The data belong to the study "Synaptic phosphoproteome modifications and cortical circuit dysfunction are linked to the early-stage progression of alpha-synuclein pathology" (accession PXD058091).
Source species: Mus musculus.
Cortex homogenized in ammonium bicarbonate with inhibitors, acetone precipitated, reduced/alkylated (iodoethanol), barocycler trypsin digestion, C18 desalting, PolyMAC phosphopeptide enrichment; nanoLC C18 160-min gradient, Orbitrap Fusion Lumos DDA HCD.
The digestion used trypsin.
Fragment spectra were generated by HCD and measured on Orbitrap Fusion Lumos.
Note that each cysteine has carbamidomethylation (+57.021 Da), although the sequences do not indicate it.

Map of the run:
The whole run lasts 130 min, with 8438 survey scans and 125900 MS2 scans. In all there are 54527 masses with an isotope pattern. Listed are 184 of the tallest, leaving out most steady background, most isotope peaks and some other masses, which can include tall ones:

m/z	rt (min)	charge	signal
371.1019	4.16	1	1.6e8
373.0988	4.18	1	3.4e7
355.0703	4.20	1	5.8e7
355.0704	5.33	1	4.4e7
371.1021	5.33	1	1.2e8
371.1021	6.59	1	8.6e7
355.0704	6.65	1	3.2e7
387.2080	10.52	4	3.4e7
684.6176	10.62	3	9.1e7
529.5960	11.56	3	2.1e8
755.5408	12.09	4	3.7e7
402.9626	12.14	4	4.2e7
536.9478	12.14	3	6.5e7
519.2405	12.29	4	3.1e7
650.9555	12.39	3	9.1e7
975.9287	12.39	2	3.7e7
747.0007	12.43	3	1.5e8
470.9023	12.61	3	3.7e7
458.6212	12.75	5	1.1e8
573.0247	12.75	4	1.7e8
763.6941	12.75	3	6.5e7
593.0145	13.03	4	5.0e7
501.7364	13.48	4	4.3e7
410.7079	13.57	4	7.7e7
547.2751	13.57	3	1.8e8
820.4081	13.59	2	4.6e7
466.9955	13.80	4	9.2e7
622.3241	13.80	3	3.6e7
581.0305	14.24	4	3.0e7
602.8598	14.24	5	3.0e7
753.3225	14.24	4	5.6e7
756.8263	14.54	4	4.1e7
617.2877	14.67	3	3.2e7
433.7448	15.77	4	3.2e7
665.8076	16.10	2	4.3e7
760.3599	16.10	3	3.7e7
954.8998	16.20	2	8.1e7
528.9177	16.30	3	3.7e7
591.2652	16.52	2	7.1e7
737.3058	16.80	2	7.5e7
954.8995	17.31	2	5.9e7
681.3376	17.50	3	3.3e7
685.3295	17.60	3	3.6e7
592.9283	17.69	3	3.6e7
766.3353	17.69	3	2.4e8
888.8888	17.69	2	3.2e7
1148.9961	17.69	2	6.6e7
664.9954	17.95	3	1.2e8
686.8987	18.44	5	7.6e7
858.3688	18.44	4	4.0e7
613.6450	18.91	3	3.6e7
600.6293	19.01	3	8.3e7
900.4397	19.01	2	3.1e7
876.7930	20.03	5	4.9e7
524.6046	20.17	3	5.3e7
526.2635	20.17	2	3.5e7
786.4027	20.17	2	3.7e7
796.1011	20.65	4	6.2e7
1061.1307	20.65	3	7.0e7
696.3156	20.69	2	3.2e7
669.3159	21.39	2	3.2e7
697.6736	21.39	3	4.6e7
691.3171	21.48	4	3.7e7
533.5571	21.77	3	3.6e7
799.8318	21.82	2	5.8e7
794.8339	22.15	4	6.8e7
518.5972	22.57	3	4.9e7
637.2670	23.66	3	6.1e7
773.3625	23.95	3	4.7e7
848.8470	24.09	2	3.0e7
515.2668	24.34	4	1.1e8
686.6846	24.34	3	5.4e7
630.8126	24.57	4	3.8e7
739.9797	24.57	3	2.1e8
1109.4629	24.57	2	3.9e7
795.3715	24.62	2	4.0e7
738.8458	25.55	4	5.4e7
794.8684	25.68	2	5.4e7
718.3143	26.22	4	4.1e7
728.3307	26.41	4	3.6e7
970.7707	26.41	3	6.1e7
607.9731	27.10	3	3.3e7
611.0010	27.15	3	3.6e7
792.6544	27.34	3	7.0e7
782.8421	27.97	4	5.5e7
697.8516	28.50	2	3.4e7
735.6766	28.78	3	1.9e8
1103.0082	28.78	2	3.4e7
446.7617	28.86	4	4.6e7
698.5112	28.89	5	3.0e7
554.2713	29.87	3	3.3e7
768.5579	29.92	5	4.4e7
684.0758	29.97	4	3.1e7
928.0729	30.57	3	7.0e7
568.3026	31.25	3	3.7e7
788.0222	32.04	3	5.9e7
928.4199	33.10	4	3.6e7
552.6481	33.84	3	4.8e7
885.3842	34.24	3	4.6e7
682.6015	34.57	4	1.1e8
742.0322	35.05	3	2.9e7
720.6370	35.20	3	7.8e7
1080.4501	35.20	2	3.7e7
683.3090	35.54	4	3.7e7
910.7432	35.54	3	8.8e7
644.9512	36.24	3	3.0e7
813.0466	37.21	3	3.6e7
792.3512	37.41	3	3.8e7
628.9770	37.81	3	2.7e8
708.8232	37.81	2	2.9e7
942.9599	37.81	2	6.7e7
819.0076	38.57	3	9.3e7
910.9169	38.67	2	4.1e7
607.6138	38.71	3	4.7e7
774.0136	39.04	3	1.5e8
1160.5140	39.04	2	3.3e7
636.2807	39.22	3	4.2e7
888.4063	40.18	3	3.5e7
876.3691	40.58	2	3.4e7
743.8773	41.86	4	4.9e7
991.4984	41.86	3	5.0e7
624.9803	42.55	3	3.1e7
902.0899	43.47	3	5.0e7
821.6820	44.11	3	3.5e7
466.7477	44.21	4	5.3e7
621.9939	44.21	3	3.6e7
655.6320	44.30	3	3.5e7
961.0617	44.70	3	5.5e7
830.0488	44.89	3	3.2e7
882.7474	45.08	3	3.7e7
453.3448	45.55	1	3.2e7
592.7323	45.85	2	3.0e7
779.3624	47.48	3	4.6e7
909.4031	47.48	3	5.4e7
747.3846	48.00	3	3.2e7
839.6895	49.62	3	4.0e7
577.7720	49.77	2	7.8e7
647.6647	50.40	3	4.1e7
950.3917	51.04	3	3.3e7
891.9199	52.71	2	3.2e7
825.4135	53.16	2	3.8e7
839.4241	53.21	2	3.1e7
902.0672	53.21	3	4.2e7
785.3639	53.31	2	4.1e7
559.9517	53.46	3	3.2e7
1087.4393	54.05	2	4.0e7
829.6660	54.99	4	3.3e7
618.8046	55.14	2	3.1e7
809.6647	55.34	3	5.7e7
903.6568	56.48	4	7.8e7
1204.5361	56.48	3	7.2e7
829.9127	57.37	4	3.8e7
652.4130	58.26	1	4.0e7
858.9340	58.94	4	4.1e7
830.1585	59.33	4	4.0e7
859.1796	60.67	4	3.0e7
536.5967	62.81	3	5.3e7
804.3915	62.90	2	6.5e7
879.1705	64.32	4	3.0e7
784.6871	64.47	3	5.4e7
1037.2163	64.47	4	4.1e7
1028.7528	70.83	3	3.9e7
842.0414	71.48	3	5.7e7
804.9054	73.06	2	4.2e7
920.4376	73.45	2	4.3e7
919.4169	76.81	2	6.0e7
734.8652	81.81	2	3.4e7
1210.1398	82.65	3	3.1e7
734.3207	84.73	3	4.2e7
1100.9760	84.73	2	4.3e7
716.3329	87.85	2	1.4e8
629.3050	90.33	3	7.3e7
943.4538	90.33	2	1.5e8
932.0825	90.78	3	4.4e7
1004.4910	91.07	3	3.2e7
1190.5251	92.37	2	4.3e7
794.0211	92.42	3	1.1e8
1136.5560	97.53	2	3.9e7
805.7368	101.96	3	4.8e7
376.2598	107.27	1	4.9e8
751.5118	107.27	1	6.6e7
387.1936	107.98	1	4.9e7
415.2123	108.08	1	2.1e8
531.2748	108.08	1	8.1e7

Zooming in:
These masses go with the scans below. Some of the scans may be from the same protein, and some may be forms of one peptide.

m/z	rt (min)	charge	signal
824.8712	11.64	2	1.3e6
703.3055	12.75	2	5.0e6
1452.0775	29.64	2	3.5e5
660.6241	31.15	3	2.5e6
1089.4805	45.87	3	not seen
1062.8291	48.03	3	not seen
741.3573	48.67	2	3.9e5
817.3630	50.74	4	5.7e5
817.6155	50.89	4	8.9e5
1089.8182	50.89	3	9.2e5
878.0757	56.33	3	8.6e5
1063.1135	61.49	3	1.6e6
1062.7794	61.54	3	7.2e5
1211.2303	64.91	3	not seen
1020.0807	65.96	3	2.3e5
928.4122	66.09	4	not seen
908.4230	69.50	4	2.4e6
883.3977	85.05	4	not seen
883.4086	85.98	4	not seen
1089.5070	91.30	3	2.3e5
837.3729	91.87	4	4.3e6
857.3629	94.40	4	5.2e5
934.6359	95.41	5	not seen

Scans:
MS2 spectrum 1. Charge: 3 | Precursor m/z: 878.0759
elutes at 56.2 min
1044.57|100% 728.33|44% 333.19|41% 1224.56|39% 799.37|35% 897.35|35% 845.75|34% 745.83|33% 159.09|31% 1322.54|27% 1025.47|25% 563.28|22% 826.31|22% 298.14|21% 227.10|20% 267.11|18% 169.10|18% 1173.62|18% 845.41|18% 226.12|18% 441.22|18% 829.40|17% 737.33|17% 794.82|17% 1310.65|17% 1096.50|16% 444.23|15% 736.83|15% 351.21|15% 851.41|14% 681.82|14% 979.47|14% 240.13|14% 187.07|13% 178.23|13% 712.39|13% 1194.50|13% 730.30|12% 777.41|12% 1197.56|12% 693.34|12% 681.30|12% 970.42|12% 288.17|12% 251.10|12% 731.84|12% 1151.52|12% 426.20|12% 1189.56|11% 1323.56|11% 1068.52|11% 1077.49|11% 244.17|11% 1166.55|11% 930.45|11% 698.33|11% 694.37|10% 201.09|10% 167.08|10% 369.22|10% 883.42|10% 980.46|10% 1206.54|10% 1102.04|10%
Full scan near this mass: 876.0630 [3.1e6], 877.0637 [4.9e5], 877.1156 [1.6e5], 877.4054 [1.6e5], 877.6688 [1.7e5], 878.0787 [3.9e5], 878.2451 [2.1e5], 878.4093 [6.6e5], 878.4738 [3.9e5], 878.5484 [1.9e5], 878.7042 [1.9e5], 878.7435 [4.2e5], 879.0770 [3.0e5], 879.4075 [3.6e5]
Assignment: RQSS[Phospho]TADAPEAQHEPGITITEWK, 50% or RQS[Phospho]STADAPEAQHEPGITITEWK, 30% or RQSST[Phospho]ADAPEAQHEPGITITEWK, 15%
Positional isomers that this scan does not fully resolve.
From: Phosphorylase b kinase regulatory subunit beta (Phkb, Q7TSH2)
Ion assignments, taking the likeliest candidate:
333.19 y2
563.28 y4
777.41 y6
1044.57 y9
1173.62 y10
1310.65 y11
826.31 b7
897.35 b8
1194.50 b11
1322.54 b12
730.30 b13^2
794.82 b14^2
444.23 y3-H2O
1189.56 y22-H3PO4^2
441.22 b4-H3PO4
728.33 b7-H3PO4
799.37 b8-H3PO4
1025.47 b10-H3PO4
1096.50 b11-H3PO4
1224.56 b12-H3PO4
681.30 b13-H3PO4^2
745.83 b14-H3PO4^2
970.42 b18-NH3^2
1077.49 b20-NH3^2
845.41 p-H3PO4^3
169.10 internal AP
187.07 internal AD
201.09 internal EA
227.10 internal PE
267.11 internal HE
298.14 internal APE
426.20 internal PEAQ
159.09 immonium W
845.75 p-H3PO4^3 M+1

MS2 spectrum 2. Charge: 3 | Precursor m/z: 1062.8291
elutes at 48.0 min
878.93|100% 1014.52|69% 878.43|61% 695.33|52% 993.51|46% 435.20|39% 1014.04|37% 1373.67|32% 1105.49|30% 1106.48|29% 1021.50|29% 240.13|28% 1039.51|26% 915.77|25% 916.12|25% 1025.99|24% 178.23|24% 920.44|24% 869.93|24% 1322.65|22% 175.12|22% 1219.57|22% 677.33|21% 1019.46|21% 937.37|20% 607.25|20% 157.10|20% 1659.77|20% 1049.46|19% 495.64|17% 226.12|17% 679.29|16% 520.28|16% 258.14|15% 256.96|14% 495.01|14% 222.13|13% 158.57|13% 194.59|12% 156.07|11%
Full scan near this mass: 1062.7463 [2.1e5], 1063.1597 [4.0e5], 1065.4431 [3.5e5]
Assignment: EKSPPDQSAVPNT[Phospho]PPSTPVKLEEAGDGCAK, 50%
From: a variant or close relative of Alpha-adducin (Add1, Q9QYC0), if the peptide is right
Ion assignments:
435.20 y4
607.25 y6
1049.46 y10
1373.67 y13
878.43 y17^2
258.14 b2
1039.51 b10
869.93 y17-NH3^2
240.13 b2-H2O
1021.50 b10-H2O
878.93 y17^2 M+1

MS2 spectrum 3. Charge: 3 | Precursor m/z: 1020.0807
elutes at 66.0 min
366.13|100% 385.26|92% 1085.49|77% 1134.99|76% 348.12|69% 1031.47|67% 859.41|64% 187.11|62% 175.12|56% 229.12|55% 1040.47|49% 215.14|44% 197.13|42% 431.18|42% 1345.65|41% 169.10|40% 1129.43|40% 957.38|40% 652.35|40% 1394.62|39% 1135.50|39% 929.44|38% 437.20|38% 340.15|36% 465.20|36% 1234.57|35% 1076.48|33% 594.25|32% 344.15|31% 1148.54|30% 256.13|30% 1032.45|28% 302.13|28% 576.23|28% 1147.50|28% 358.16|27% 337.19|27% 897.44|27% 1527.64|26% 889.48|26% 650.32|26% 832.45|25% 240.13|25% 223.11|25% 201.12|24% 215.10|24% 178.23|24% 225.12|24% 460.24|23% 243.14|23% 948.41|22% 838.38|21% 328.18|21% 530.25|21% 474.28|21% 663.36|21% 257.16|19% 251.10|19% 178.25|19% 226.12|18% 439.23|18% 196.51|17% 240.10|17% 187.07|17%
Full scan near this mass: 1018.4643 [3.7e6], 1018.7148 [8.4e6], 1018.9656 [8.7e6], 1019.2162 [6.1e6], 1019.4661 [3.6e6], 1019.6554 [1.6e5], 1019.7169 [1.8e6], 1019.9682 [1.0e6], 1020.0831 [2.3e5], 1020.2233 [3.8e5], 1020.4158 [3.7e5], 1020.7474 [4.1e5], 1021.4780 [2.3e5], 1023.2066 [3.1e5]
Assignment: YSDVEVPASVTGHSFAS[Phospho]DGDSGTCS[Phospho]PLR, 45% or YSDVEVPASVTGHS[Phospho]FASDGDSGTCS[Phospho]PLR, 15% or YSDVEVPASVTGHSFAS[Phospho]DGDSGT[Phospho]CSPLR, 10% or YSDVEVPAS[Phospho]VTGHSFASDGDSGTCS[Phospho]PLR, 5%
Positional isomers that this scan does not fully resolve.
From: Alpha-adducin (Add1, Q9QYC0), if the peptide is right
Ion assignments, taking the likeliest candidate:
175.12 y1
385.26 y3
957.38 y8
1129.43 y10
251.10 b2
366.13 b3
465.20 b4
594.25 b5
948.41 b9
1148.54 b11
859.41 y8-H3PO4
1031.47 y10-H3PO4
348.12 b3-H2O
576.23 b5-H2O
223.11 a2
437.20 a4
256.13 internal PAS
302.13 internal SDV
328.18 internal VEV
344.15 internal DVE
431.18 internal SDVE

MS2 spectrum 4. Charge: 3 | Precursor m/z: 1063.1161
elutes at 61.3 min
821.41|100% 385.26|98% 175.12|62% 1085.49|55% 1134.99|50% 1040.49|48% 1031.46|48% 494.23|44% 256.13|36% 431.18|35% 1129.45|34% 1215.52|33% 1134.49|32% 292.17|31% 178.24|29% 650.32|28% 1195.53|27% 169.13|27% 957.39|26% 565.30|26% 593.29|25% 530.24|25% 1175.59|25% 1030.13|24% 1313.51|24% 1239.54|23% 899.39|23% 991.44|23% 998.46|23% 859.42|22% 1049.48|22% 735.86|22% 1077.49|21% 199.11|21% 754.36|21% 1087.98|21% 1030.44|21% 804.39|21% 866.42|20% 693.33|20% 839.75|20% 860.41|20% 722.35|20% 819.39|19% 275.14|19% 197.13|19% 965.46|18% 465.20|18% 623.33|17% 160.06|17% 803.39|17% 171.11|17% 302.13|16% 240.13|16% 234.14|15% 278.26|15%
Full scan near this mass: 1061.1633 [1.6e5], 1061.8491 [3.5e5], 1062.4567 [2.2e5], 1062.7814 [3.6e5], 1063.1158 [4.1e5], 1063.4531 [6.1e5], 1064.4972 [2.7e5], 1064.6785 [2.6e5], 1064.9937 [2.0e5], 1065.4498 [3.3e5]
Assignment: KYSDVEVPASVTGHSFAS[Phospho]DGDSGTCS[Phospho]PLR via the M+1 peak, 55% or KYSDVEVPASVTGHS[Phospho]FASDGDSGTCS[Phospho]PLR via the M+1 peak, 15% or KYSDVEVPASVTGHSFAS[Phospho]DGDS[Phospho]GTCSPLR via the M+1 peak, 5% or KYSDVEVPASVTGHSFAS[Phospho]DGDSGT[Phospho]CSPLR via the M+1 peak, 5%
Positional isomers that this scan does not fully resolve.
From: Alpha-adducin (Add1, Q9QYC0)
Ion assignments, taking the likeliest candidate:
175.12 y1
385.26 y3
957.39 y8
1129.45 y10
292.17 b2
494.23 b4
593.29 b5
821.41 b7
1175.59 b11
735.86 b14^2
859.42 y8-H3PO4
1031.46 y10-H3PO4
1313.51 y12-H3PO4
1134.49 y22-H3PO4^2
275.14 b2-NH3
803.39 b7-H2O
804.39 b7-NH3
565.30 a5
1030.13 p-H3PO4^3
169.13 internal VP-CO
197.13 internal VP
256.13 internal PAS
302.13 internal SDV
431.18 internal SDVE
465.20 internal YSDV
1134.99 y22-H3PO4^2 M+1

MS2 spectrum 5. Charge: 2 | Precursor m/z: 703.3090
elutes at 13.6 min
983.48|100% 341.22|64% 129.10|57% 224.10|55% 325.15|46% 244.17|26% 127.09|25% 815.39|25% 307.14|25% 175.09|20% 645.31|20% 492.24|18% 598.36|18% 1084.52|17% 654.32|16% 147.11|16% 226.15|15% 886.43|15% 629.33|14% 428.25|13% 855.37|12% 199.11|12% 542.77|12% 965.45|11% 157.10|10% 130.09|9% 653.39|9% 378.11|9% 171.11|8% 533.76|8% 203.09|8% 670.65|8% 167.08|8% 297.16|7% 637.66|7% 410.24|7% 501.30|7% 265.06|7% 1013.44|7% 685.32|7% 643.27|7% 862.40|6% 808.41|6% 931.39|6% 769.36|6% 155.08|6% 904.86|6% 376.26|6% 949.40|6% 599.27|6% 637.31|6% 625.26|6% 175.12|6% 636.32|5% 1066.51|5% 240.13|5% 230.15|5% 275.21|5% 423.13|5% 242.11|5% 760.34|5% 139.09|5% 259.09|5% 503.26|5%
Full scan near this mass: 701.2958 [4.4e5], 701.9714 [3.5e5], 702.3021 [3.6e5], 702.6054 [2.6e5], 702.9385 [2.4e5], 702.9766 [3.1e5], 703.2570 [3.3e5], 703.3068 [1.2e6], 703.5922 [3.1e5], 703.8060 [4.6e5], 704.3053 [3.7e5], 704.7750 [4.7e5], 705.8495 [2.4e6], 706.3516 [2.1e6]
Assignment: S[Phospho]PGTPAGEGSGSPPK, 90%
From: Alpha-adducin (Add1, Q9QYC0)
Ion assignments:
147.11 y1
244.17 y2
341.22 y3
428.25 y4
629.33 y7
815.39 y9
886.43 y10
983.48 y11
492.24 y11^2
1084.52 y12
542.77 y12^2
265.06 b2
423.13 b4
129.10 y1-H2O
130.09 y1-NH3
226.15 y2-H2O
410.24 y4-H2O
1066.51 y12-H2O
533.76 y12-H2O^2
167.08 b2-H3PO4
224.10 b3-H3PO4
325.15 b4-H3PO4
654.32 p-H3PO4^2
127.09 internal PG-CO
155.08 internal PG
171.11 internal TP-CO
199.11 internal TP
242.11 internal GSP

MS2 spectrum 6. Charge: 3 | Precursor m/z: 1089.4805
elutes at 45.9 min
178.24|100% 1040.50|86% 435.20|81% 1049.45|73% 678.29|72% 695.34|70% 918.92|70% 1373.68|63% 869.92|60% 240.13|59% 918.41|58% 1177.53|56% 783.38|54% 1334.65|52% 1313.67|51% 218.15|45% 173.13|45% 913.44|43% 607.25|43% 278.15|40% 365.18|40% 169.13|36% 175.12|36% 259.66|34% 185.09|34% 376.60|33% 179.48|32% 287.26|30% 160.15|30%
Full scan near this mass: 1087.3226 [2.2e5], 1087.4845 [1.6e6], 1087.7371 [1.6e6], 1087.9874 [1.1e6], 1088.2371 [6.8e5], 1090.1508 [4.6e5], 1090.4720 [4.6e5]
Assignment: EKS[Phospho]PPDQSAVPNTPPST[Phospho]PVKLEEAGDGCAK, 25% or EKSPPDQSAVPNT[Phospho]PPST[Phospho]PVKLEEAGDGCAK, 15% or EKSPPDQS[Phospho]AVPNTPPST[Phospho]PVKLEEAGDGCAK, 15% or EKS[Phospho]PPDQSAVPNTPPS[Phospho]TPVKLEEAGDGCAK, 10%
Positional isomers that this scan does not fully resolve.
From: a variant or close relative of Alpha-adducin (Add1, Q9QYC0), if the peptide is right
Ion assignments, taking the likeliest candidate:
218.15 y2
435.20 y4
607.25 y6
678.29 y7
1049.45 y10
1177.53 y11
1373.68 y13
918.41 y17^2
240.13 b2-H2O

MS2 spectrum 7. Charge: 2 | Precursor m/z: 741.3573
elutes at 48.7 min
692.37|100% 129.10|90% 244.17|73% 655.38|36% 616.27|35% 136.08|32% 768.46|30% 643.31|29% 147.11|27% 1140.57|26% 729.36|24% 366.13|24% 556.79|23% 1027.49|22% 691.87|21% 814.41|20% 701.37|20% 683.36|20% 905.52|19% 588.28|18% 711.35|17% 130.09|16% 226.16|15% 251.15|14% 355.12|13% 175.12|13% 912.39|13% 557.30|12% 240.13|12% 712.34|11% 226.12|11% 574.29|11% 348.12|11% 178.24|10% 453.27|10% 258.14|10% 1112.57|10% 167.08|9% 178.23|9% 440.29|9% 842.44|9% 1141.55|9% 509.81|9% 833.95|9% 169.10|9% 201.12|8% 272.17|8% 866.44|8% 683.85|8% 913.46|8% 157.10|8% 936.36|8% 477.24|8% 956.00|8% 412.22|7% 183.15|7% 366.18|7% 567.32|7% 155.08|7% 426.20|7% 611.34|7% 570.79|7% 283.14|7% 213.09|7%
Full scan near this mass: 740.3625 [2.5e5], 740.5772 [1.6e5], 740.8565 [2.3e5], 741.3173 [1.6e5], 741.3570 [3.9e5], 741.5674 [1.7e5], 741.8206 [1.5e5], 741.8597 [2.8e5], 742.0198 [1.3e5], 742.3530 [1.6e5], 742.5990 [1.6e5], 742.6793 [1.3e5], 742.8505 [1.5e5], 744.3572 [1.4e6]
Assignment: YSDLHISQT[Phospho]LPK, 95% or YSDLHIS[Phospho]QTLPK, 5%
Positional isomers that this scan does not fully resolve.
From: Kinase suppressor of Ras 2 (Ksr2, Q3UVC0)
Ion assignments, taking the likeliest candidate:
147.11 y1
244.17 y2
866.44 y7
366.13 b3
616.27 b5
729.36 b6
129.10 y1-H2O
130.09 y1-NH3
226.16 y2-H2O
440.29 y4-H3PO4
655.38 y6-H3PO4
768.46 y7-H3PO4
905.52 y8-H3PO4
453.27 y8-H3PO4^2
509.81 y9-H3PO4^2
567.32 y10-H3PO4^2
348.12 b3-H2O
711.35 b6-H2O
1027.49 b9-H3PO4
1140.57 b10-H3PO4
570.79 b10-H3PO4^2
588.28 a5
692.37 p-H3PO4^2
201.12 internal IS
251.15 internal LH
366.18 internal DLH
136.08 immonium Y

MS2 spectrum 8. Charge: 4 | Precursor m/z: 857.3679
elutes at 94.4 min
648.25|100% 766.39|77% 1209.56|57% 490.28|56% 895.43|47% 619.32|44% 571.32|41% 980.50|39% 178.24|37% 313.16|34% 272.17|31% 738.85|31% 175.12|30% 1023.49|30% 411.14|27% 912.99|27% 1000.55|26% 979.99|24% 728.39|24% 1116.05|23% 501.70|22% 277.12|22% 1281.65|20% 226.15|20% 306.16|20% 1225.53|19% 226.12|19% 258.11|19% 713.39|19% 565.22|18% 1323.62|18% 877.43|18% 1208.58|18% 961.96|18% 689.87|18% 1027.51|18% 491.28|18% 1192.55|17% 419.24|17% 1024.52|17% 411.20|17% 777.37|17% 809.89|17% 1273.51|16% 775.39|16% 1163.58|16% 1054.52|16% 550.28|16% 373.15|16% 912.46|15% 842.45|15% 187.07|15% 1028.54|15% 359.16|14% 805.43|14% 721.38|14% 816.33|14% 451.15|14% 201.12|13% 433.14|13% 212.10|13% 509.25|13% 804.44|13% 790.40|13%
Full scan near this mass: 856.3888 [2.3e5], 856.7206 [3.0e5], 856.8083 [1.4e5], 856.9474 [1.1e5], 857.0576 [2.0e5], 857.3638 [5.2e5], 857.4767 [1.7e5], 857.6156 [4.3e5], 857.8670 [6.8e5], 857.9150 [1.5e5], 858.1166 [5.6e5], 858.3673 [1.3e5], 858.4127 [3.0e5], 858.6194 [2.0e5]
Assignment: SRS[Phospho]PGT[Phospho]PAGEGSGS[Phospho]PPKWQIGEQEFEALMR, 60% or S[Phospho]RSPGT[Phospho]PAGEGSGS[Phospho]PPKWQIGEQEFEALMR, 20% or SRS[Phospho]PGT[Phospho]PAGEGS[Phospho]GSPPKWQIGEQEFEALMR, 10%
Positional isomers that this scan does not fully resolve.
From: Alpha-adducin (Add1, Q9QYC0)
Ion assignments, taking the likeliest candidate:
175.12 y1
306.16 y2
419.24 y3
490.28 y4
619.32 y5
766.39 y6
895.43 y7
1023.49 y8
1209.56 y10
979.99 y16^2
411.14 b3
565.22 b5
877.43 y7-H2O
1192.55 y10-NH3
809.89 y13-H2O^2
313.16 b3-H3PO4
648.25 b6-H3PO4
373.15 b7-H3PO4^2
501.70 b10-H3PO4^2
187.07 internal GE
226.12 internal PAG
226.15 internal PK
258.11 internal EQ
277.12 internal EF
980.50 y16^2 M+1

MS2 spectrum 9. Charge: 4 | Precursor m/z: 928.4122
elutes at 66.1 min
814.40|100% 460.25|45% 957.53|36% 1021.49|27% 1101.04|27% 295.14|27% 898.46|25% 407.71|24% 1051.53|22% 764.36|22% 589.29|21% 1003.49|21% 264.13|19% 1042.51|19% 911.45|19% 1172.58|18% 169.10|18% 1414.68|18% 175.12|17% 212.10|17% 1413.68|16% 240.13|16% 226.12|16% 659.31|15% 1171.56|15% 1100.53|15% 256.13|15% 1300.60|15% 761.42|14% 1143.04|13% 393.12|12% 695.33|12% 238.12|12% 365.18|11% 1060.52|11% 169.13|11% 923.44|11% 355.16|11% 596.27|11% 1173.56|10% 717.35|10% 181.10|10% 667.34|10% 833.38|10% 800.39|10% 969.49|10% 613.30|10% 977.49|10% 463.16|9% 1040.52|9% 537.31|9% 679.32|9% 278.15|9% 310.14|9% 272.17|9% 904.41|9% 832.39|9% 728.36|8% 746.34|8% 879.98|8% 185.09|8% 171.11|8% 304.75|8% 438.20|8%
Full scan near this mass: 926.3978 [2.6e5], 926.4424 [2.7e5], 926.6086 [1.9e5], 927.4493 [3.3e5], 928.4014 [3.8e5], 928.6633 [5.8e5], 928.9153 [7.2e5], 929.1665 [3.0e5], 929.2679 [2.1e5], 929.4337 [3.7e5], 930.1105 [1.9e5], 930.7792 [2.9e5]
Assignment: EKS[Phospho]PPDQSAVPNT[Phospho]PPST[Phospho]PVKLEEDLPQEPTSR, 50% or EKS[Phospho]PPDQSAVPNT[Phospho]PPS[Phospho]TPVKLEEDLPQEPTSR, 20% or EKSPPDQS[Phospho]AVPNT[Phospho]PPST[Phospho]PVKLEEDLPQEPTSR, 10% or EKSPPDQS[Phospho]AVPNT[Phospho]PPS[Phospho]TPVKLEEDLPQEPTSR, 5%
Positional isomers that this scan does not fully resolve.
From: Alpha-adducin (Add1, Q9QYC0)
Ion assignments, taking the likeliest candidate:
175.12 y1
460.25 y4
589.29 y5
717.35 y6
814.40 y7
407.71 y7^2
1042.51 y9
1171.56 y10
1300.60 y11
1413.68 y12
1003.49 y17^2
1100.53 y19^2
1051.53 y19-H3PO4^2
240.13 b2-H2O
764.36 b7-H3PO4
1021.49 b10-H3PO4
171.11 internal AV
185.09 internal PS
212.10 internal PN
226.12 internal PQ
310.14 internal PPD
355.16 internal PQE
393.12 internal PNT[Phospho]
438.20 internal PPDQ
463.16 internal T[Phospho]PPS
596.27 internal PPDQSA
1101.04 y19^2 M+1
1414.68 y12 M+1

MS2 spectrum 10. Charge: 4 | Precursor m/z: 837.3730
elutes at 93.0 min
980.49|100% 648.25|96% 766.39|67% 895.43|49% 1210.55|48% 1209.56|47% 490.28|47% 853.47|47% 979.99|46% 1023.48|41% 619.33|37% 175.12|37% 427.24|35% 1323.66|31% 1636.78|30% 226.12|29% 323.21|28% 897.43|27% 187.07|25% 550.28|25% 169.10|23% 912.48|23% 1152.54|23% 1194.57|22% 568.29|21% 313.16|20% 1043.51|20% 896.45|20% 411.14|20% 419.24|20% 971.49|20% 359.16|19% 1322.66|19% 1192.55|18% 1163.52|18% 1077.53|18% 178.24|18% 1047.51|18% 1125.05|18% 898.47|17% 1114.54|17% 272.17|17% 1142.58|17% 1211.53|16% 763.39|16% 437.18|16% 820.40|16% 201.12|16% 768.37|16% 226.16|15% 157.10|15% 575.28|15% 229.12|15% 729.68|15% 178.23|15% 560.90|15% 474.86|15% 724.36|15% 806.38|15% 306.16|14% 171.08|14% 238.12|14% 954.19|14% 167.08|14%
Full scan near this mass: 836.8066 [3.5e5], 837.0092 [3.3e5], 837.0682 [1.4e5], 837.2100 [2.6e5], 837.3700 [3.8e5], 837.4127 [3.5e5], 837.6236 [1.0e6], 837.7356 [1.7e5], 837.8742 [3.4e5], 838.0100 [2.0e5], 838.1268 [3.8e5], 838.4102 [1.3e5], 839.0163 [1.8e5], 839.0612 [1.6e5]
Assignment: SRS[Phospho]PGTPAGEGSGS[Phospho]PPKWQIGEQEFEALMR, 30% or SRS[Phospho]PGT[Phospho]PAGEGSGSPPKWQIGEQEFEALMR, 25% or S[Phospho]RSPGT[Phospho]PAGEGSGSPPKWQIGEQEFEALMR, 10% or S[Phospho]RSPGTPAGEGSGS[Phospho]PPKWQIGEQEFEALMR, 10%
Positional isomers that this scan does not fully resolve.
From: Alpha-adducin (Add1, Q9QYC0), if the peptide is right
Ion assignments, taking the likeliest candidate:
175.12 y1
306.16 y2
419.24 y3
490.28 y4
619.33 y5
766.39 y6
895.43 y7
1023.48 y8
1152.54 y9
1209.56 y10
1322.66 y11
1636.78 y13
979.99 y16^2
411.14 b3
1192.55 y10-NH3
971.49 y16-NH3^2
313.16 b3-H3PO4
568.29 b6-H3PO4
648.25 b6-H2O
437.18 b9-H2O^2
169.10 internal PA
187.07 internal GE
226.12 internal PAG
226.16 internal PK
323.21 internal PPK
980.49 y16^2 M+1
1210.55 y10 M+1

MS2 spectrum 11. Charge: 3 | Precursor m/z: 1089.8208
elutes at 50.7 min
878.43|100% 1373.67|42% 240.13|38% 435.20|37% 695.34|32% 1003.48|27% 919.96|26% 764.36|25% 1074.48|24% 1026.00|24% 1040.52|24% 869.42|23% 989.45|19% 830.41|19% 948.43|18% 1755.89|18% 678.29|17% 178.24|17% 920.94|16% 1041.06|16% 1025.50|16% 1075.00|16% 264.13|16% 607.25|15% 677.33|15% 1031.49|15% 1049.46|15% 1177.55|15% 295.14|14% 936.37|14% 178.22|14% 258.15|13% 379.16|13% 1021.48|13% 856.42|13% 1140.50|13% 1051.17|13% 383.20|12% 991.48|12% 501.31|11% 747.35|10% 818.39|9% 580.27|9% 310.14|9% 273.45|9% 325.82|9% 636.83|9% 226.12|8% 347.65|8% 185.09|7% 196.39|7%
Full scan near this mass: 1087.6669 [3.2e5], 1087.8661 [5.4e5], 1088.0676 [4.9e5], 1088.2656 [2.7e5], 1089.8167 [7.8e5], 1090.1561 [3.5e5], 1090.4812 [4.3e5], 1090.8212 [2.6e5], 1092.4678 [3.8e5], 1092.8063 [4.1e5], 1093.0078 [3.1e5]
Assignment: EKS[Phospho]PPDQSAVPNT[Phospho]PPSTPVKLEEAGDGCAK via the M+1 peak, 70% or EKSPPDQS[Phospho]AVPNT[Phospho]PPSTPVKLEEAGDGCAK via the M+1 peak, 15%
Positional isomers that this scan does not fully resolve.
From: a variant or close relative of Alpha-adducin (Add1, Q9QYC0)
Ion assignments, taking the likeliest candidate:
435.20 y4
607.25 y6
678.29 y7
936.37 y9
1049.46 y10
1177.55 y11
1373.67 y13
1755.89 y17
878.43 y17^2
1074.48 y20^2
258.15 b2
580.27 y11-H2O^2
869.42 y17-H2O^2
919.96 y18-H3PO4^2
1025.50 y20-H3PO4^2
240.13 b2-H2O
764.36 b7-H3PO4
1021.48 b10-H3PO4
185.09 internal PS
310.14 internal PPD
383.20 internal PPST
1026.00 y20-H3PO4^2 M+1

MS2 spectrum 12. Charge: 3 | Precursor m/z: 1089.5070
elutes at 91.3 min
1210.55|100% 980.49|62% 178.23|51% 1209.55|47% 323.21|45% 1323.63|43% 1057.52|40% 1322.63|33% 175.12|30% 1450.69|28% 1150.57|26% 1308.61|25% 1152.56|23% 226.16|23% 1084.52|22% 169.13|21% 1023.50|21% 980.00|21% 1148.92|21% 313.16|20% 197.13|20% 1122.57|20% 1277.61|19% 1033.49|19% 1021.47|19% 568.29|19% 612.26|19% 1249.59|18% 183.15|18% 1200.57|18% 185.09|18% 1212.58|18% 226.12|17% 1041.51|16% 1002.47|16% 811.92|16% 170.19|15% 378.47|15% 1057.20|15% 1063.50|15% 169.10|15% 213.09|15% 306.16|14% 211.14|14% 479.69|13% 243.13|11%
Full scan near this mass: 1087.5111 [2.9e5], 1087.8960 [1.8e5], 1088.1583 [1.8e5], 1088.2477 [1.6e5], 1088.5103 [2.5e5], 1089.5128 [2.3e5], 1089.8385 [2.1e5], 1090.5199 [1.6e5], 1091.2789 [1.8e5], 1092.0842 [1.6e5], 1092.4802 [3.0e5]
Assignment: SRS[Phospho]PGTPAGEGSGSPPKWQIGEQEFEALMR, 35% or S[Phospho]RSPGTPAGEGSGSPPKWQIGEQEFEALMR, 20% or SRSPGTPAGEGSGS[Phospho]PPKWQIGEQEFEALMR, 20% or SRSPGT[Phospho]PAGEGSGSPPKWQIGEQEFEALMR, 15%
Positional isomers that this scan does not fully resolve.
From: Alpha-adducin (Add1, Q9QYC0)
Ion assignments, taking the likeliest candidate:
175.12 y1
306.16 y2
1023.50 y8
1209.55 y10
1322.63 y11
1450.69 y12
980.00 y16^2
313.16 b3-H3PO4
568.29 b6-H3PO4
1210.55 b14-H3PO4
980.49 b20-H3PO4^2
226.12 internal PAG
323.21 internal PPK
1323.63 y11 M+1

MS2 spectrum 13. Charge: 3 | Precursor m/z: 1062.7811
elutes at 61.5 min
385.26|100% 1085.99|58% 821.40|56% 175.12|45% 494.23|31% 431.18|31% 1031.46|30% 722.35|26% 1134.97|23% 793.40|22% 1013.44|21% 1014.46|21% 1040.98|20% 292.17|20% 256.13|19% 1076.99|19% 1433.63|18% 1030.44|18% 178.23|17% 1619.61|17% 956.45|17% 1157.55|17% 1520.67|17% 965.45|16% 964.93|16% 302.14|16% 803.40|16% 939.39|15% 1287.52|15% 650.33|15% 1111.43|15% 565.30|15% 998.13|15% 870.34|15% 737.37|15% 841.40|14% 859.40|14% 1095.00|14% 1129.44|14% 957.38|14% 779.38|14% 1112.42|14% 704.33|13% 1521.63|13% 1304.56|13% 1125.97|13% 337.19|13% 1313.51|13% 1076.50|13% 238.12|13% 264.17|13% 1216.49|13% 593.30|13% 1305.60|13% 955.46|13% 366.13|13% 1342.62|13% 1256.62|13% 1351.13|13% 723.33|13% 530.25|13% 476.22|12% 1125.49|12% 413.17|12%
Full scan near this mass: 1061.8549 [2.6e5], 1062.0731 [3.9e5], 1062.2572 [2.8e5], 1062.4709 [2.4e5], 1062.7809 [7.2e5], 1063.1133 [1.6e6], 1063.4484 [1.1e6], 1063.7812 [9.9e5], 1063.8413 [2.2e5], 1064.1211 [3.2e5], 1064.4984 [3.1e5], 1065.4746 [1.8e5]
Assignment: KYSDVEVPASVTGHSFAS[Phospho]DGDSGTCS[Phospho]PLR, 40% or KYSDVEVPASVTGHS[Phospho]FASDGDSGTCS[Phospho]PLR, 25% or KYSDVEVPAS[Phospho]VTGHSFASDGDSGTCS[Phospho]PLR, 5% or KYSDVEVPASVT[Phospho]GHSFASDGDSGTCS[Phospho]PLR, 5%
Positional isomers that this scan does not fully resolve.
From: Alpha-adducin (Add1, Q9QYC0), if the peptide is right
Ion assignments, taking the likeliest candidate:
175.12 y1
385.26 y3
870.34 y7
957.38 y8
1129.44 y10
292.17 b2
494.23 b4
593.30 b5
722.35 b6
821.40 b7
779.38 b15^2
859.40 y8-H3PO4
939.39 y8-H2O
1031.46 y10-H3PO4
1111.43 y10-H2O
1112.42 y10-NH3
476.22 b4-H2O
704.33 b6-H2O
803.40 b7-H2O
530.25 b10-NH3^2
264.17 a2
565.30 a5
793.40 a7
238.12 internal PAS-H2O
256.13 internal PAS
302.14 internal SDV
366.13 internal YSD
431.18 internal SDVE

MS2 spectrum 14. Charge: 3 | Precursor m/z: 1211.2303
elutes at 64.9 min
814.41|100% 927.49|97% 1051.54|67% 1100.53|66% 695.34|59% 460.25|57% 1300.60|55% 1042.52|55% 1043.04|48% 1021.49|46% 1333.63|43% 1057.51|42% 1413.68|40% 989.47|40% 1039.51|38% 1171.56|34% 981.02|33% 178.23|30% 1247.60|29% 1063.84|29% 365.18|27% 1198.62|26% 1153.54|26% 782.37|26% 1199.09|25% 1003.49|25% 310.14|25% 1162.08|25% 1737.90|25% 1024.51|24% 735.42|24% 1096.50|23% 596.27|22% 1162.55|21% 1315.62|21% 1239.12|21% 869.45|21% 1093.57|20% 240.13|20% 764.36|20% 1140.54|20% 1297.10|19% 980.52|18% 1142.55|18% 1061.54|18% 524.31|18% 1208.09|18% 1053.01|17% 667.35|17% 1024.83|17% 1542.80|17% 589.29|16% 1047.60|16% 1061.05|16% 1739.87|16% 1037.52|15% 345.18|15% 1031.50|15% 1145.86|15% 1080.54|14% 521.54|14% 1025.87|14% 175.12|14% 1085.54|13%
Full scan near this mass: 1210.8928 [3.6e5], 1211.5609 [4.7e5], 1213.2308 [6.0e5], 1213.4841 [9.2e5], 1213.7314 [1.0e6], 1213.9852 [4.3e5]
Assignment: EKSPPDQSAVPNT[Phospho]PPST[Phospho]PVKLEEDLPQEPTSR via the M+1 peak, 70% or EKSPPDQSAVPNT[Phospho]PPS[Phospho]TPVKLEEDLPQEPTSR via the M+1 peak, 30%
Positional isomers that this scan does not fully resolve.
From: Alpha-adducin (Add1, Q9QYC0)
Ion assignments, taking the likeliest candidate:
175.12 y1
460.25 y4
589.29 y5
814.41 y7
927.49 y8
1042.52 y9
1171.56 y10
1300.60 y11
1413.68 y12
1737.90 y15
869.45 y15^2
1003.49 y17^2
1100.53 y19^2
345.18 b3
782.37 b7
1039.51 b10
1024.51 y9-H2O
1153.54 y10-H2O
1051.54 y19-H3PO4^2
1247.60 y22-H3PO4^2
240.13 b2-H2O
764.36 b7-H2O
1021.49 b10-H2O
1333.63 b13-H3PO4
310.14 internal PPD
596.27 internal PPDQSA

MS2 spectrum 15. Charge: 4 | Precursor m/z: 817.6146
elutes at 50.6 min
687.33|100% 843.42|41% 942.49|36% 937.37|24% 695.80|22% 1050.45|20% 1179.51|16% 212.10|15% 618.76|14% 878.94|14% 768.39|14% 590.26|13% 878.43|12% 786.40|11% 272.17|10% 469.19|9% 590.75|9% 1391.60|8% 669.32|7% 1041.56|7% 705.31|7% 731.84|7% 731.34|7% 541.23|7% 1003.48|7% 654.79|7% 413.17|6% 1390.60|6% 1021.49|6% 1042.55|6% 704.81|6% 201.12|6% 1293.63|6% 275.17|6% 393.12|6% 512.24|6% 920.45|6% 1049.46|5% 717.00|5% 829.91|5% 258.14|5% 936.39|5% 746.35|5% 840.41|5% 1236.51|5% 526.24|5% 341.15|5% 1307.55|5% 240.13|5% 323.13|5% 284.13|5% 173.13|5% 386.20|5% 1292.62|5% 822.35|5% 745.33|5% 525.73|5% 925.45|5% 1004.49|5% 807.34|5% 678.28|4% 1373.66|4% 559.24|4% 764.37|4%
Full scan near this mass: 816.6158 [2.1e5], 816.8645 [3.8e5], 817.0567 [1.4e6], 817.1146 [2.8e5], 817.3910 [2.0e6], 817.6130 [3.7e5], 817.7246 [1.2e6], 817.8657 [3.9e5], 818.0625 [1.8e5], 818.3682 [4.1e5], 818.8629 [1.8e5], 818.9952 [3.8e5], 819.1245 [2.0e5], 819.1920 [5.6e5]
Assignment: EKS[Phospho]PPDQSAVPNT[Phospho]PPSTPVKLEEAGDGCAK via the M+1 peak, 65% or EKSPPDQS[Phospho]AVPNT[Phospho]PPSTPVKLEEAGDGCAK via the M+1 peak, 15% or EKS[Phospho]PPDQSAVPN[Deamidated]T[Phospho]PPSTPVKLEEAGDGCAK, 10%
From: a variant or close relative of Alpha-adducin (Add1, Q9QYC0)
Ion assignments, taking the likeliest candidate:
678.28 y7
807.34 y8
936.39 y9
1049.46 y10
1373.66 y13
687.33 y13^2
829.91 y16^2
878.43 y17^2
258.14 b2
201.12 y2-NH3
240.13 b2-H2O
764.37 b7-H3PO4
1021.49 b10-H3PO4
341.15 internal PDQ
386.20 internal QSAV
393.12 internal PNT[Phospho]
878.94 y17^2 M+1

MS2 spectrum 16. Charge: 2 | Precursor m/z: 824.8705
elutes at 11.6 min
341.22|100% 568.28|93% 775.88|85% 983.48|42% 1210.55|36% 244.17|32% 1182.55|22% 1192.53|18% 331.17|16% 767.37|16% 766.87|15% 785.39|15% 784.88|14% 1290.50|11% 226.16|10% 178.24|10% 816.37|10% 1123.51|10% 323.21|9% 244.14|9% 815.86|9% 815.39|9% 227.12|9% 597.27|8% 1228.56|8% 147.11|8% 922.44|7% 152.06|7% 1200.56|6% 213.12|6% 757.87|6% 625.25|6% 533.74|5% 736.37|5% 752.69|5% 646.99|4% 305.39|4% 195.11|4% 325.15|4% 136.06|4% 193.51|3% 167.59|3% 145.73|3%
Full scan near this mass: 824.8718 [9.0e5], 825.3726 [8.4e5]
Compared with scan 5, this peptide measures about 243.12 Da heavier. Recurring here: that scan's y1, y2, y3, y9 and y11.
Assignment: SRSPGT[Phospho]PAGEGSGSPPK, 95%
From: Alpha-adducin (Add1, Q9QYC0)
Ion assignments:
147.11 y1
244.17 y2
341.22 y3
815.39 y9
983.48 y11
244.14 b2
331.17 b3
226.16 y2-H2O
323.21 y3-H2O
227.12 b2-NH3
568.28 b6-H3PO4
736.37 b8-H3PO4
922.44 b10-H3PO4
1123.51 b13-H3PO4
1210.55 b14-H3PO4
1290.50 b14-H2O
775.88 p-H3PO4^2
815.86 p-H2O^2
195.11 internal PP
816.37 p-H2O^2 M+1

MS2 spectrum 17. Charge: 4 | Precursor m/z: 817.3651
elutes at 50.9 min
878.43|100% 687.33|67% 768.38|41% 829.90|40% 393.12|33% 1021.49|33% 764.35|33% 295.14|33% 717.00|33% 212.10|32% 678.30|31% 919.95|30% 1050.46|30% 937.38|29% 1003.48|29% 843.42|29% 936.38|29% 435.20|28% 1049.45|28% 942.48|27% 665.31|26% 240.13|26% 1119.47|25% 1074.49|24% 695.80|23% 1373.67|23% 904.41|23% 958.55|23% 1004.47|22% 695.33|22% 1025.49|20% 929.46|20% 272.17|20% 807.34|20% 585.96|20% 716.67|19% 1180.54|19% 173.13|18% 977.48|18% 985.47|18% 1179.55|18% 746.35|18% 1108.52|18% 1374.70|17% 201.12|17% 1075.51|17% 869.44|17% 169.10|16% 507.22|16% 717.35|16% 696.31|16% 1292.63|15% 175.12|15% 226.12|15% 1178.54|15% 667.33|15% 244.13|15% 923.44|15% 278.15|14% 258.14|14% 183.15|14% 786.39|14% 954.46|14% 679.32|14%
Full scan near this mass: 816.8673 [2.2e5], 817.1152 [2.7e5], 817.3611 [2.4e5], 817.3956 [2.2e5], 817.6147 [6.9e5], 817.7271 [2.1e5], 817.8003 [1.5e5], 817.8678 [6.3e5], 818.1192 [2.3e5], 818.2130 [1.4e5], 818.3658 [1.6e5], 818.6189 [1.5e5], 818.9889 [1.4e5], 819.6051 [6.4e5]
Assignment: EKS[Phospho]PPDQSAVPNT[Phospho]PPSTPVKLEEAGDGCAK, 70% or EKSPPDQS[Phospho]AVPNT[Phospho]PPSTPVKLEEAGDGCAK, 20%
Positional isomers that this scan does not fully resolve.
From: a variant or close relative of Alpha-adducin (Add1, Q9QYC0)
Ion assignments, taking the likeliest candidate:
435.20 y4
678.30 y7
807.34 y8
936.38 y9
1049.45 y10
1373.67 y13
687.33 y13^2
829.90 y16^2
878.43 y17^2
585.96 y17^3
1074.49 y20^2
716.67 y20^3
258.14 b2
1119.47 b10
201.12 y2-NH3
869.44 y17-H2O^2
919.95 y18-H3PO4^2
1025.49 y20-H3PO4^2
240.13 b2-H2O
764.35 b7-H3PO4
1021.49 b10-H3PO4
212.10 internal PN
393.12 internal PNT[Phospho]
717.00 y20^3 M+1
937.38 y9 M+1
1050.46 y10 M+1

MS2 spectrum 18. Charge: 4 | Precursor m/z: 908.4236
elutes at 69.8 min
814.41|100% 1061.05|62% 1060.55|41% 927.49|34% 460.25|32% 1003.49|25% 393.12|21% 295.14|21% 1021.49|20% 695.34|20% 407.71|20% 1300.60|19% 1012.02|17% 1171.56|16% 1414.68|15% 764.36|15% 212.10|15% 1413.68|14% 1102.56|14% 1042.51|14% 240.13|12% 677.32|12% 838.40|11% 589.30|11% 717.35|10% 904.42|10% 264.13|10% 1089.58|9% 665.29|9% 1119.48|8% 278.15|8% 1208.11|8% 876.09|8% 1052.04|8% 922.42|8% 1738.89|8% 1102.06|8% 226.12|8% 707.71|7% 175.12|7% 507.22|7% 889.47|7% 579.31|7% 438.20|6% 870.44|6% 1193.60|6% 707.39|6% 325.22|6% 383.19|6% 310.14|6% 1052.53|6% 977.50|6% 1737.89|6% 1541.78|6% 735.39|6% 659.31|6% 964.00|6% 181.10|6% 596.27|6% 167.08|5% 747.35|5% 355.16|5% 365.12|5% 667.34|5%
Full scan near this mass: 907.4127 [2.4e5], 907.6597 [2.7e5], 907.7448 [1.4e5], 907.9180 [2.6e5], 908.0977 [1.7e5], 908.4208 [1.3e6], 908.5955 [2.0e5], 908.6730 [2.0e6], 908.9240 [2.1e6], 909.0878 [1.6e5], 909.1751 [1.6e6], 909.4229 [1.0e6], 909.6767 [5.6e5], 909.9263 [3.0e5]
Assignment: EKS[Phospho]PPDQSAVPNT[Phospho]PPSTPVKLEEDLPQEPTSR, 80% or EKSPPDQS[Phospho]AVPNT[Phospho]PPSTPVKLEEDLPQEPTSR, 20%
Positional isomers that this scan does not fully resolve.
From: Alpha-adducin (Add1, Q9QYC0)
Ion assignments, taking the likeliest candidate:
175.12 y1
460.25 y4
589.30 y5
717.35 y6
814.41 y7
407.71 y7^2
927.49 y8
1042.51 y9
1171.56 y10
1300.60 y11
1413.68 y12
1541.78 y13
1737.89 y15
1012.02 y18^2
1060.55 y19^2
1119.48 b10
1052.04 y19-NH3^2
1102.06 y20-H3PO4^2
240.13 b2-H2O
764.36 b7-H3PO4
922.42 b9-H3PO4
1021.49 b10-H3PO4
212.10 internal PN
226.12 internal PQ
310.14 internal PPD
325.22 internal PVK
355.16 internal PQE
383.19 internal PPST
393.12 internal PNT[Phospho]
438.20 internal PPDQ
596.27 internal PPDQSA
1061.05 y19^2 M+1
1102.56 y20-H3PO4^2 M+1
1414.68 y12 M+1
1738.89 y15 M+1

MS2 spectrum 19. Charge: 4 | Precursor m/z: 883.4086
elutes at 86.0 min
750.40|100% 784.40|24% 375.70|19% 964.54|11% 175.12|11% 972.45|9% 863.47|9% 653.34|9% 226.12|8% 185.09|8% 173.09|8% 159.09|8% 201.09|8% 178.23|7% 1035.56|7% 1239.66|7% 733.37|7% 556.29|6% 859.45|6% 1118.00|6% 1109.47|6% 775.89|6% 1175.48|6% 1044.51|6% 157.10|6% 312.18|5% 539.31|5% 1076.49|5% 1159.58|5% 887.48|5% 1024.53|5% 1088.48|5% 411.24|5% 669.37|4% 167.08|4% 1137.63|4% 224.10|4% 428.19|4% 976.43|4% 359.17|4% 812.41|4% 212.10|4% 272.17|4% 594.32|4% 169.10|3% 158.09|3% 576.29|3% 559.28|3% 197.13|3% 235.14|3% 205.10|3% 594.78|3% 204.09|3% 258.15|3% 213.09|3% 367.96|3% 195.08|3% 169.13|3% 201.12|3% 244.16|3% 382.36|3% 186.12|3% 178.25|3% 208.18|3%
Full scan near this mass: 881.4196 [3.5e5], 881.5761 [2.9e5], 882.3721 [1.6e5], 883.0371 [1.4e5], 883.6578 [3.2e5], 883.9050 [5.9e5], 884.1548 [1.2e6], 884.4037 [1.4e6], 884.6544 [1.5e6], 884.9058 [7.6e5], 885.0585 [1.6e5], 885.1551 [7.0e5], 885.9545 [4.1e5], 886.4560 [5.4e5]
Assignment: SPWGKLDPYDS[Phospho]SEDDKEYVGFATLPNQVHR, 45% or SPWGKLDPYDSS[Phospho]EDDKEYVGFATLPNQVHR, 40% or SPWGKLDPYDSSEDDKEY[Phospho]VGFATLPNQVHR, 10%
Positional isomers that this scan does not fully resolve.
From: Septin-4 (Septin4, P28661)
Ion assignments, taking the likeliest candidate:
175.12 y1
312.18 y2
411.24 y3
539.31 y4
653.34 y5
750.40 y6
375.70 y6^2
863.47 y7
964.54 y8
1035.56 y9
1239.66 y11
185.09 b2
428.19 b4
556.29 b5
669.37 b6
784.40 b7
1044.51 b9
158.09 y1-NH3
733.37 y6-NH3
167.08 b2-H2O
157.10 a2
173.09 internal AT
186.12 internal GK
205.10 internal GF
212.10 internal PN
213.09 internal DP
576.29 internal PNQVH
159.09 immonium W

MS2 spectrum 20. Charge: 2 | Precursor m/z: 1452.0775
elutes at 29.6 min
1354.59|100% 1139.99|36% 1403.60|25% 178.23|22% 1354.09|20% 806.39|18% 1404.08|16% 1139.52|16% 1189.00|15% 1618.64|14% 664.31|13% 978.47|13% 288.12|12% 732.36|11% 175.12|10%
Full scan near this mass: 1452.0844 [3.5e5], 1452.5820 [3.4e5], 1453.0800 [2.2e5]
Assignment: SEAAAPHAAGGGLSS[Phospho]DEEEGTS[Phospho]SQAEAAR, 15% or SEAAAPHAAGGGLS[Phospho]SDEEEGTS[Phospho]SQAEAAR, 10% or SEAAAPHAAGGGLS[Phospho]S[Phospho]DEEEGTSSQAEAAR, 10% or SEAAAPHAAGGGLSSDEEEGT[Phospho]S[Phospho]SQAEAAR, 5%
Positional isomers that this scan does not fully resolve.
From: DNA repair protein complementing XP-C cells homolog (Xpc, P51612), if the peptide is right
Ion assignments, taking the likeliest candidate:
175.12 y1
732.36 y7
288.12 b3
664.31 b7
806.39 b9

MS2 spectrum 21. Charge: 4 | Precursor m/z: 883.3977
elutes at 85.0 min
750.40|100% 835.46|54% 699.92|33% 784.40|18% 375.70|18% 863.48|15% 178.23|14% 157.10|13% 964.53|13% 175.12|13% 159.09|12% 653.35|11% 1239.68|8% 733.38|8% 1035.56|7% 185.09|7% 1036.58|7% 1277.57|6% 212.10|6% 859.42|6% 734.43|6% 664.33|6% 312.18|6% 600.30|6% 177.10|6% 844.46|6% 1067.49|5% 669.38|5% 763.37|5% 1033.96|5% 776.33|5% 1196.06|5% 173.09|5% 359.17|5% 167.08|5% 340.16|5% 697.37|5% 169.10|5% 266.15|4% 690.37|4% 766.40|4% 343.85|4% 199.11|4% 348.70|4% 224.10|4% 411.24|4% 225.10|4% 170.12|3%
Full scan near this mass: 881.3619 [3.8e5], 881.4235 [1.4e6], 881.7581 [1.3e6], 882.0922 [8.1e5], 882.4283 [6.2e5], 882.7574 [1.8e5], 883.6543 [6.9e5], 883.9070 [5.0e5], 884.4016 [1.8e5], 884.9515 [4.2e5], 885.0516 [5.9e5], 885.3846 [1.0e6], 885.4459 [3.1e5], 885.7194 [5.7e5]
Assignment: SPWGKLDPYDS[Phospho]SEDDKEYVGFATLPNQVHR, 35% or SPWGKLDPYDSS[Phospho]EDDKEYVGFATLPNQVHR, 35% or SPWGKLDPY[Phospho]DSSEDDKEYVGFATLPNQVHR, 10% or SPWGKLDPYDSSEDDKEY[Phospho]VGFATLPNQVHR, 5%
Positional isomers that this scan does not fully resolve.
From: Septin-4 (Septin4, P28661)
Ion assignments, taking the likeliest candidate:
175.12 y1
312.18 y2
411.24 y3
653.35 y5
750.40 y6
375.70 y6^2
863.48 y7
964.53 y8
1035.56 y9
1239.68 y11
185.09 b2
669.38 b6
784.40 b7
733.38 y6-NH3
167.08 b2-H2O
766.40 b7-H2O
157.10 a2
173.09 internal AT
212.10 internal PN
340.16 internal PNQ
697.37 internal PWGKLD
159.09 immonium W

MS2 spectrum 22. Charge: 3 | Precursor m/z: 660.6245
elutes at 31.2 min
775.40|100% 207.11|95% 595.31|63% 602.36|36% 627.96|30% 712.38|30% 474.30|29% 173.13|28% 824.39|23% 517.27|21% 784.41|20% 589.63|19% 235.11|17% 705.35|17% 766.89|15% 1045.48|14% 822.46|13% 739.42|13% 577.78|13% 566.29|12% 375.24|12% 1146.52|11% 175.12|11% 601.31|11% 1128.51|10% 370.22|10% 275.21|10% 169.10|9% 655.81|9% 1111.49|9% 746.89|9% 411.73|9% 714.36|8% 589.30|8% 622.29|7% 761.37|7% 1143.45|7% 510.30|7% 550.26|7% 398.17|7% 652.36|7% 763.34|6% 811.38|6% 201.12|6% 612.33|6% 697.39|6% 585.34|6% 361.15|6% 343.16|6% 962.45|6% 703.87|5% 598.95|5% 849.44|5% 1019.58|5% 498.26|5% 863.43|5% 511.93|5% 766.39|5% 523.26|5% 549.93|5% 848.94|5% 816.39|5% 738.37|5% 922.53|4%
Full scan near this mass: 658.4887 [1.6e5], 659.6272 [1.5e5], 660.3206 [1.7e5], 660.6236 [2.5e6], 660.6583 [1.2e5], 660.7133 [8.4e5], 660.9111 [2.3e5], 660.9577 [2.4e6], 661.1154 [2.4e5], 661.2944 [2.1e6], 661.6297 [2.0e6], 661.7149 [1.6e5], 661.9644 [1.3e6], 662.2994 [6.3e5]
Assignment: SFGS[Phospho]PNRAYT[Phospho]HQVVTR, 98%
From: Cyclin-dependent kinase 7 (Cdk7, Q03147)
Ion assignments:
175.12 y1
375.24 y3
474.30 y4
602.36 y5
739.42 y6
370.22 y6^2
577.78 y9^2
761.37 y12^2
235.11 b2
585.34 y5-NH3
822.46 y7-H3PO4
411.73 y7-H3PO4^2
712.38 y12-H3PO4^2
824.39 y14-H3PO4^2
361.15 b4-H3PO4
962.45 b9-H3PO4
1143.45 b10-H3PO4
207.11 a2
627.96 p-H3PO4^3
173.13 internal VT-CO
201.12 internal VT

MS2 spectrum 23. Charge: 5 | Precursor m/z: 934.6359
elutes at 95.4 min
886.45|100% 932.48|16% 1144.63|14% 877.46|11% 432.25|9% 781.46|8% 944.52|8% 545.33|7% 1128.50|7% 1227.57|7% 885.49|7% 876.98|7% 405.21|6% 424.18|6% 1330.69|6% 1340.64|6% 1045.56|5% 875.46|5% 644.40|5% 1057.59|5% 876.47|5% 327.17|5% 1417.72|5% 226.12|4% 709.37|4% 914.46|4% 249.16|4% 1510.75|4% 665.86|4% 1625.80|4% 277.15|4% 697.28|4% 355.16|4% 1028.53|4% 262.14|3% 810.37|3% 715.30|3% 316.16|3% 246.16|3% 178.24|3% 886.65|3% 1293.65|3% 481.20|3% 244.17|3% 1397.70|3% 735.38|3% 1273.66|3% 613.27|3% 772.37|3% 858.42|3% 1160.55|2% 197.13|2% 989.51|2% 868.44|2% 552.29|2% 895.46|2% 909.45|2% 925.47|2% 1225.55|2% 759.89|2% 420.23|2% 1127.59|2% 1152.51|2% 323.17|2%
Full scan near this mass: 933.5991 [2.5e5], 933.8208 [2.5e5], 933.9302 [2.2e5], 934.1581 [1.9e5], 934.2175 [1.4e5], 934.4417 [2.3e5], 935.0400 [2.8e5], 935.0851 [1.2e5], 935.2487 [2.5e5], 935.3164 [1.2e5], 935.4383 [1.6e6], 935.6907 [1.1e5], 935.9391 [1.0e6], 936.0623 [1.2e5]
Assignment: IYQFPDCDSDEDEDFKLQDQALKES[Phospho]IPFAVIGSNTVVEAR, 40% or IYQFPDCDS[Phospho]DEDEDFKLQDQALKESIPFAVIGSNTVVEAR, 20%
Positional isomers that this scan does not fully resolve.
From: Septin-4 (Septin4, P28661), if the peptide is right
Ion assignments, taking the likeliest candidate:
246.16 y2
875.46 y8
932.48 y9
1045.56 y10
1144.63 y11
277.15 b2
405.21 b3
552.29 b4
858.42 y8-NH3
914.46 y9-H2O
1028.53 y10-NH3
1127.59 y11-NH3
249.16 a2

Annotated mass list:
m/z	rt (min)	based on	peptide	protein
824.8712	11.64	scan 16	SRSPGT[Phospho]PAGEGSGSPPK	Add1
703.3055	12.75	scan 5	S[Phospho]PGTPAGEGSGSPPK	Add1
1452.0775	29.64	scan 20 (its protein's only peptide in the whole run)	SEAAAPHAAGGGLSS[Phospho]DEEEGTS[Phospho]SQAEAAR (only a guess)	Xpc, if the peptide is right (rests on one peptide)
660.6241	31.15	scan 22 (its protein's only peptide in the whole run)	SFGS[Phospho]PNRAYT[Phospho]HQVVTR	Cdk7 (rests on one peptide)
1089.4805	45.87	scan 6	EKS[Phospho]PPDQSAVPNTPPST[Phospho]PVKLEEAGDGCAK (only a guess)	a variant or close relative of Add1, if the peptide is right
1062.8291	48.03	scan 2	EKSPPDQSAVPNT[Phospho]PPSTPVKLEEAGDGCAK (uncertain)	a variant or close relative of Add1, if the peptide is right
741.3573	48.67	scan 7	YSDLHISQT[Phospho]LPK (site uncertain)	Ksr2
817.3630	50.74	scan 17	EKS[Phospho]PPDQSAVPNT[Phospho]PPSTPVKLEEAGDGCAK (site uncertain)	a variant or close relative of Add1
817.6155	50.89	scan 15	EKS[Phospho]PPDQSAVPNT[Phospho]PPSTPVKLEEAGDGCAK via the M+1 peak (modification uncertain)	a variant or close relative of Add1
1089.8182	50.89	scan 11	EKS[Phospho]PPDQSAVPNT[Phospho]PPSTPVKLEEAGDGCAK via the M+1 peak (site uncertain)	a variant or close relative of Add1
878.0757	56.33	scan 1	RQSS[Phospho]TADAPEAQHEPGITITEWK (site uncertain)	Phkb
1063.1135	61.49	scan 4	KYSDVEVPASVTGHSFAS[Phospho]DGDSGTCS[Phospho]PLR via the M+1 peak (site uncertain)	Add1
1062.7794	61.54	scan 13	KYSDVEVPASVTGHSFAS[Phospho]DGDSGTCS[Phospho]PLR (only a guess)	Add1, if the peptide is right
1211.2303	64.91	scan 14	EKSPPDQSAVPNT[Phospho]PPST[Phospho]PVKLEEDLPQEPTSR via the M+1 peak (site uncertain)	Add1
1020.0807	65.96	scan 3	YSDVEVPASVTGHSFAS[Phospho]DGDSGTCS[Phospho]PLR (only a guess)	Add1, if the peptide is right
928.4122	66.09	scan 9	EKS[Phospho]PPDQSAVPNT[Phospho]PPST[Phospho]PVKLEEDLPQEPTSR (site uncertain)	Add1
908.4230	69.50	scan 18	EKS[Phospho]PPDQSAVPNT[Phospho]PPSTPVKLEEDLPQEPTSR (site uncertain)	Add1
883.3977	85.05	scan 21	SPWGKLDPYDS[Phospho]SEDDKEYVGFATLPNQVHR (site uncertain)	Septin4
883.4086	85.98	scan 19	SPWGKLDPYDS[Phospho]SEDDKEYVGFATLPNQVHR (site uncertain)	Septin4
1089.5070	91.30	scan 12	SRS[Phospho]PGTPAGEGSGSPPKWQIGEQEFEALMR (site uncertain)	Add1
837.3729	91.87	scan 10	SRS[Phospho]PGTPAGEGSGS[Phospho]PPKWQIGEQEFEALMR (only a guess)	Add1, if the peptide is right
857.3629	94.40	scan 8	SRS[Phospho]PGT[Phospho]PAGEGSGS[Phospho]PPKWQIGEQEFEALMR (site uncertain)	Add1
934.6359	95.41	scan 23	IYQFPDCDSDEDEDFKLQDQALKES[Phospho]IPFAVIGSNTVVEAR (only a guess)	Septin4, if the peptide is right

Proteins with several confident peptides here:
- Scans 4, 5, 8, 9, 11, 12, 14, 15, 16, 17 and 18: 6 peptides of Alpha-adducin (Add1, Q9QYC0) or of its close relatives. Scans 2, 3, 6, 10 and 13 may belong here too.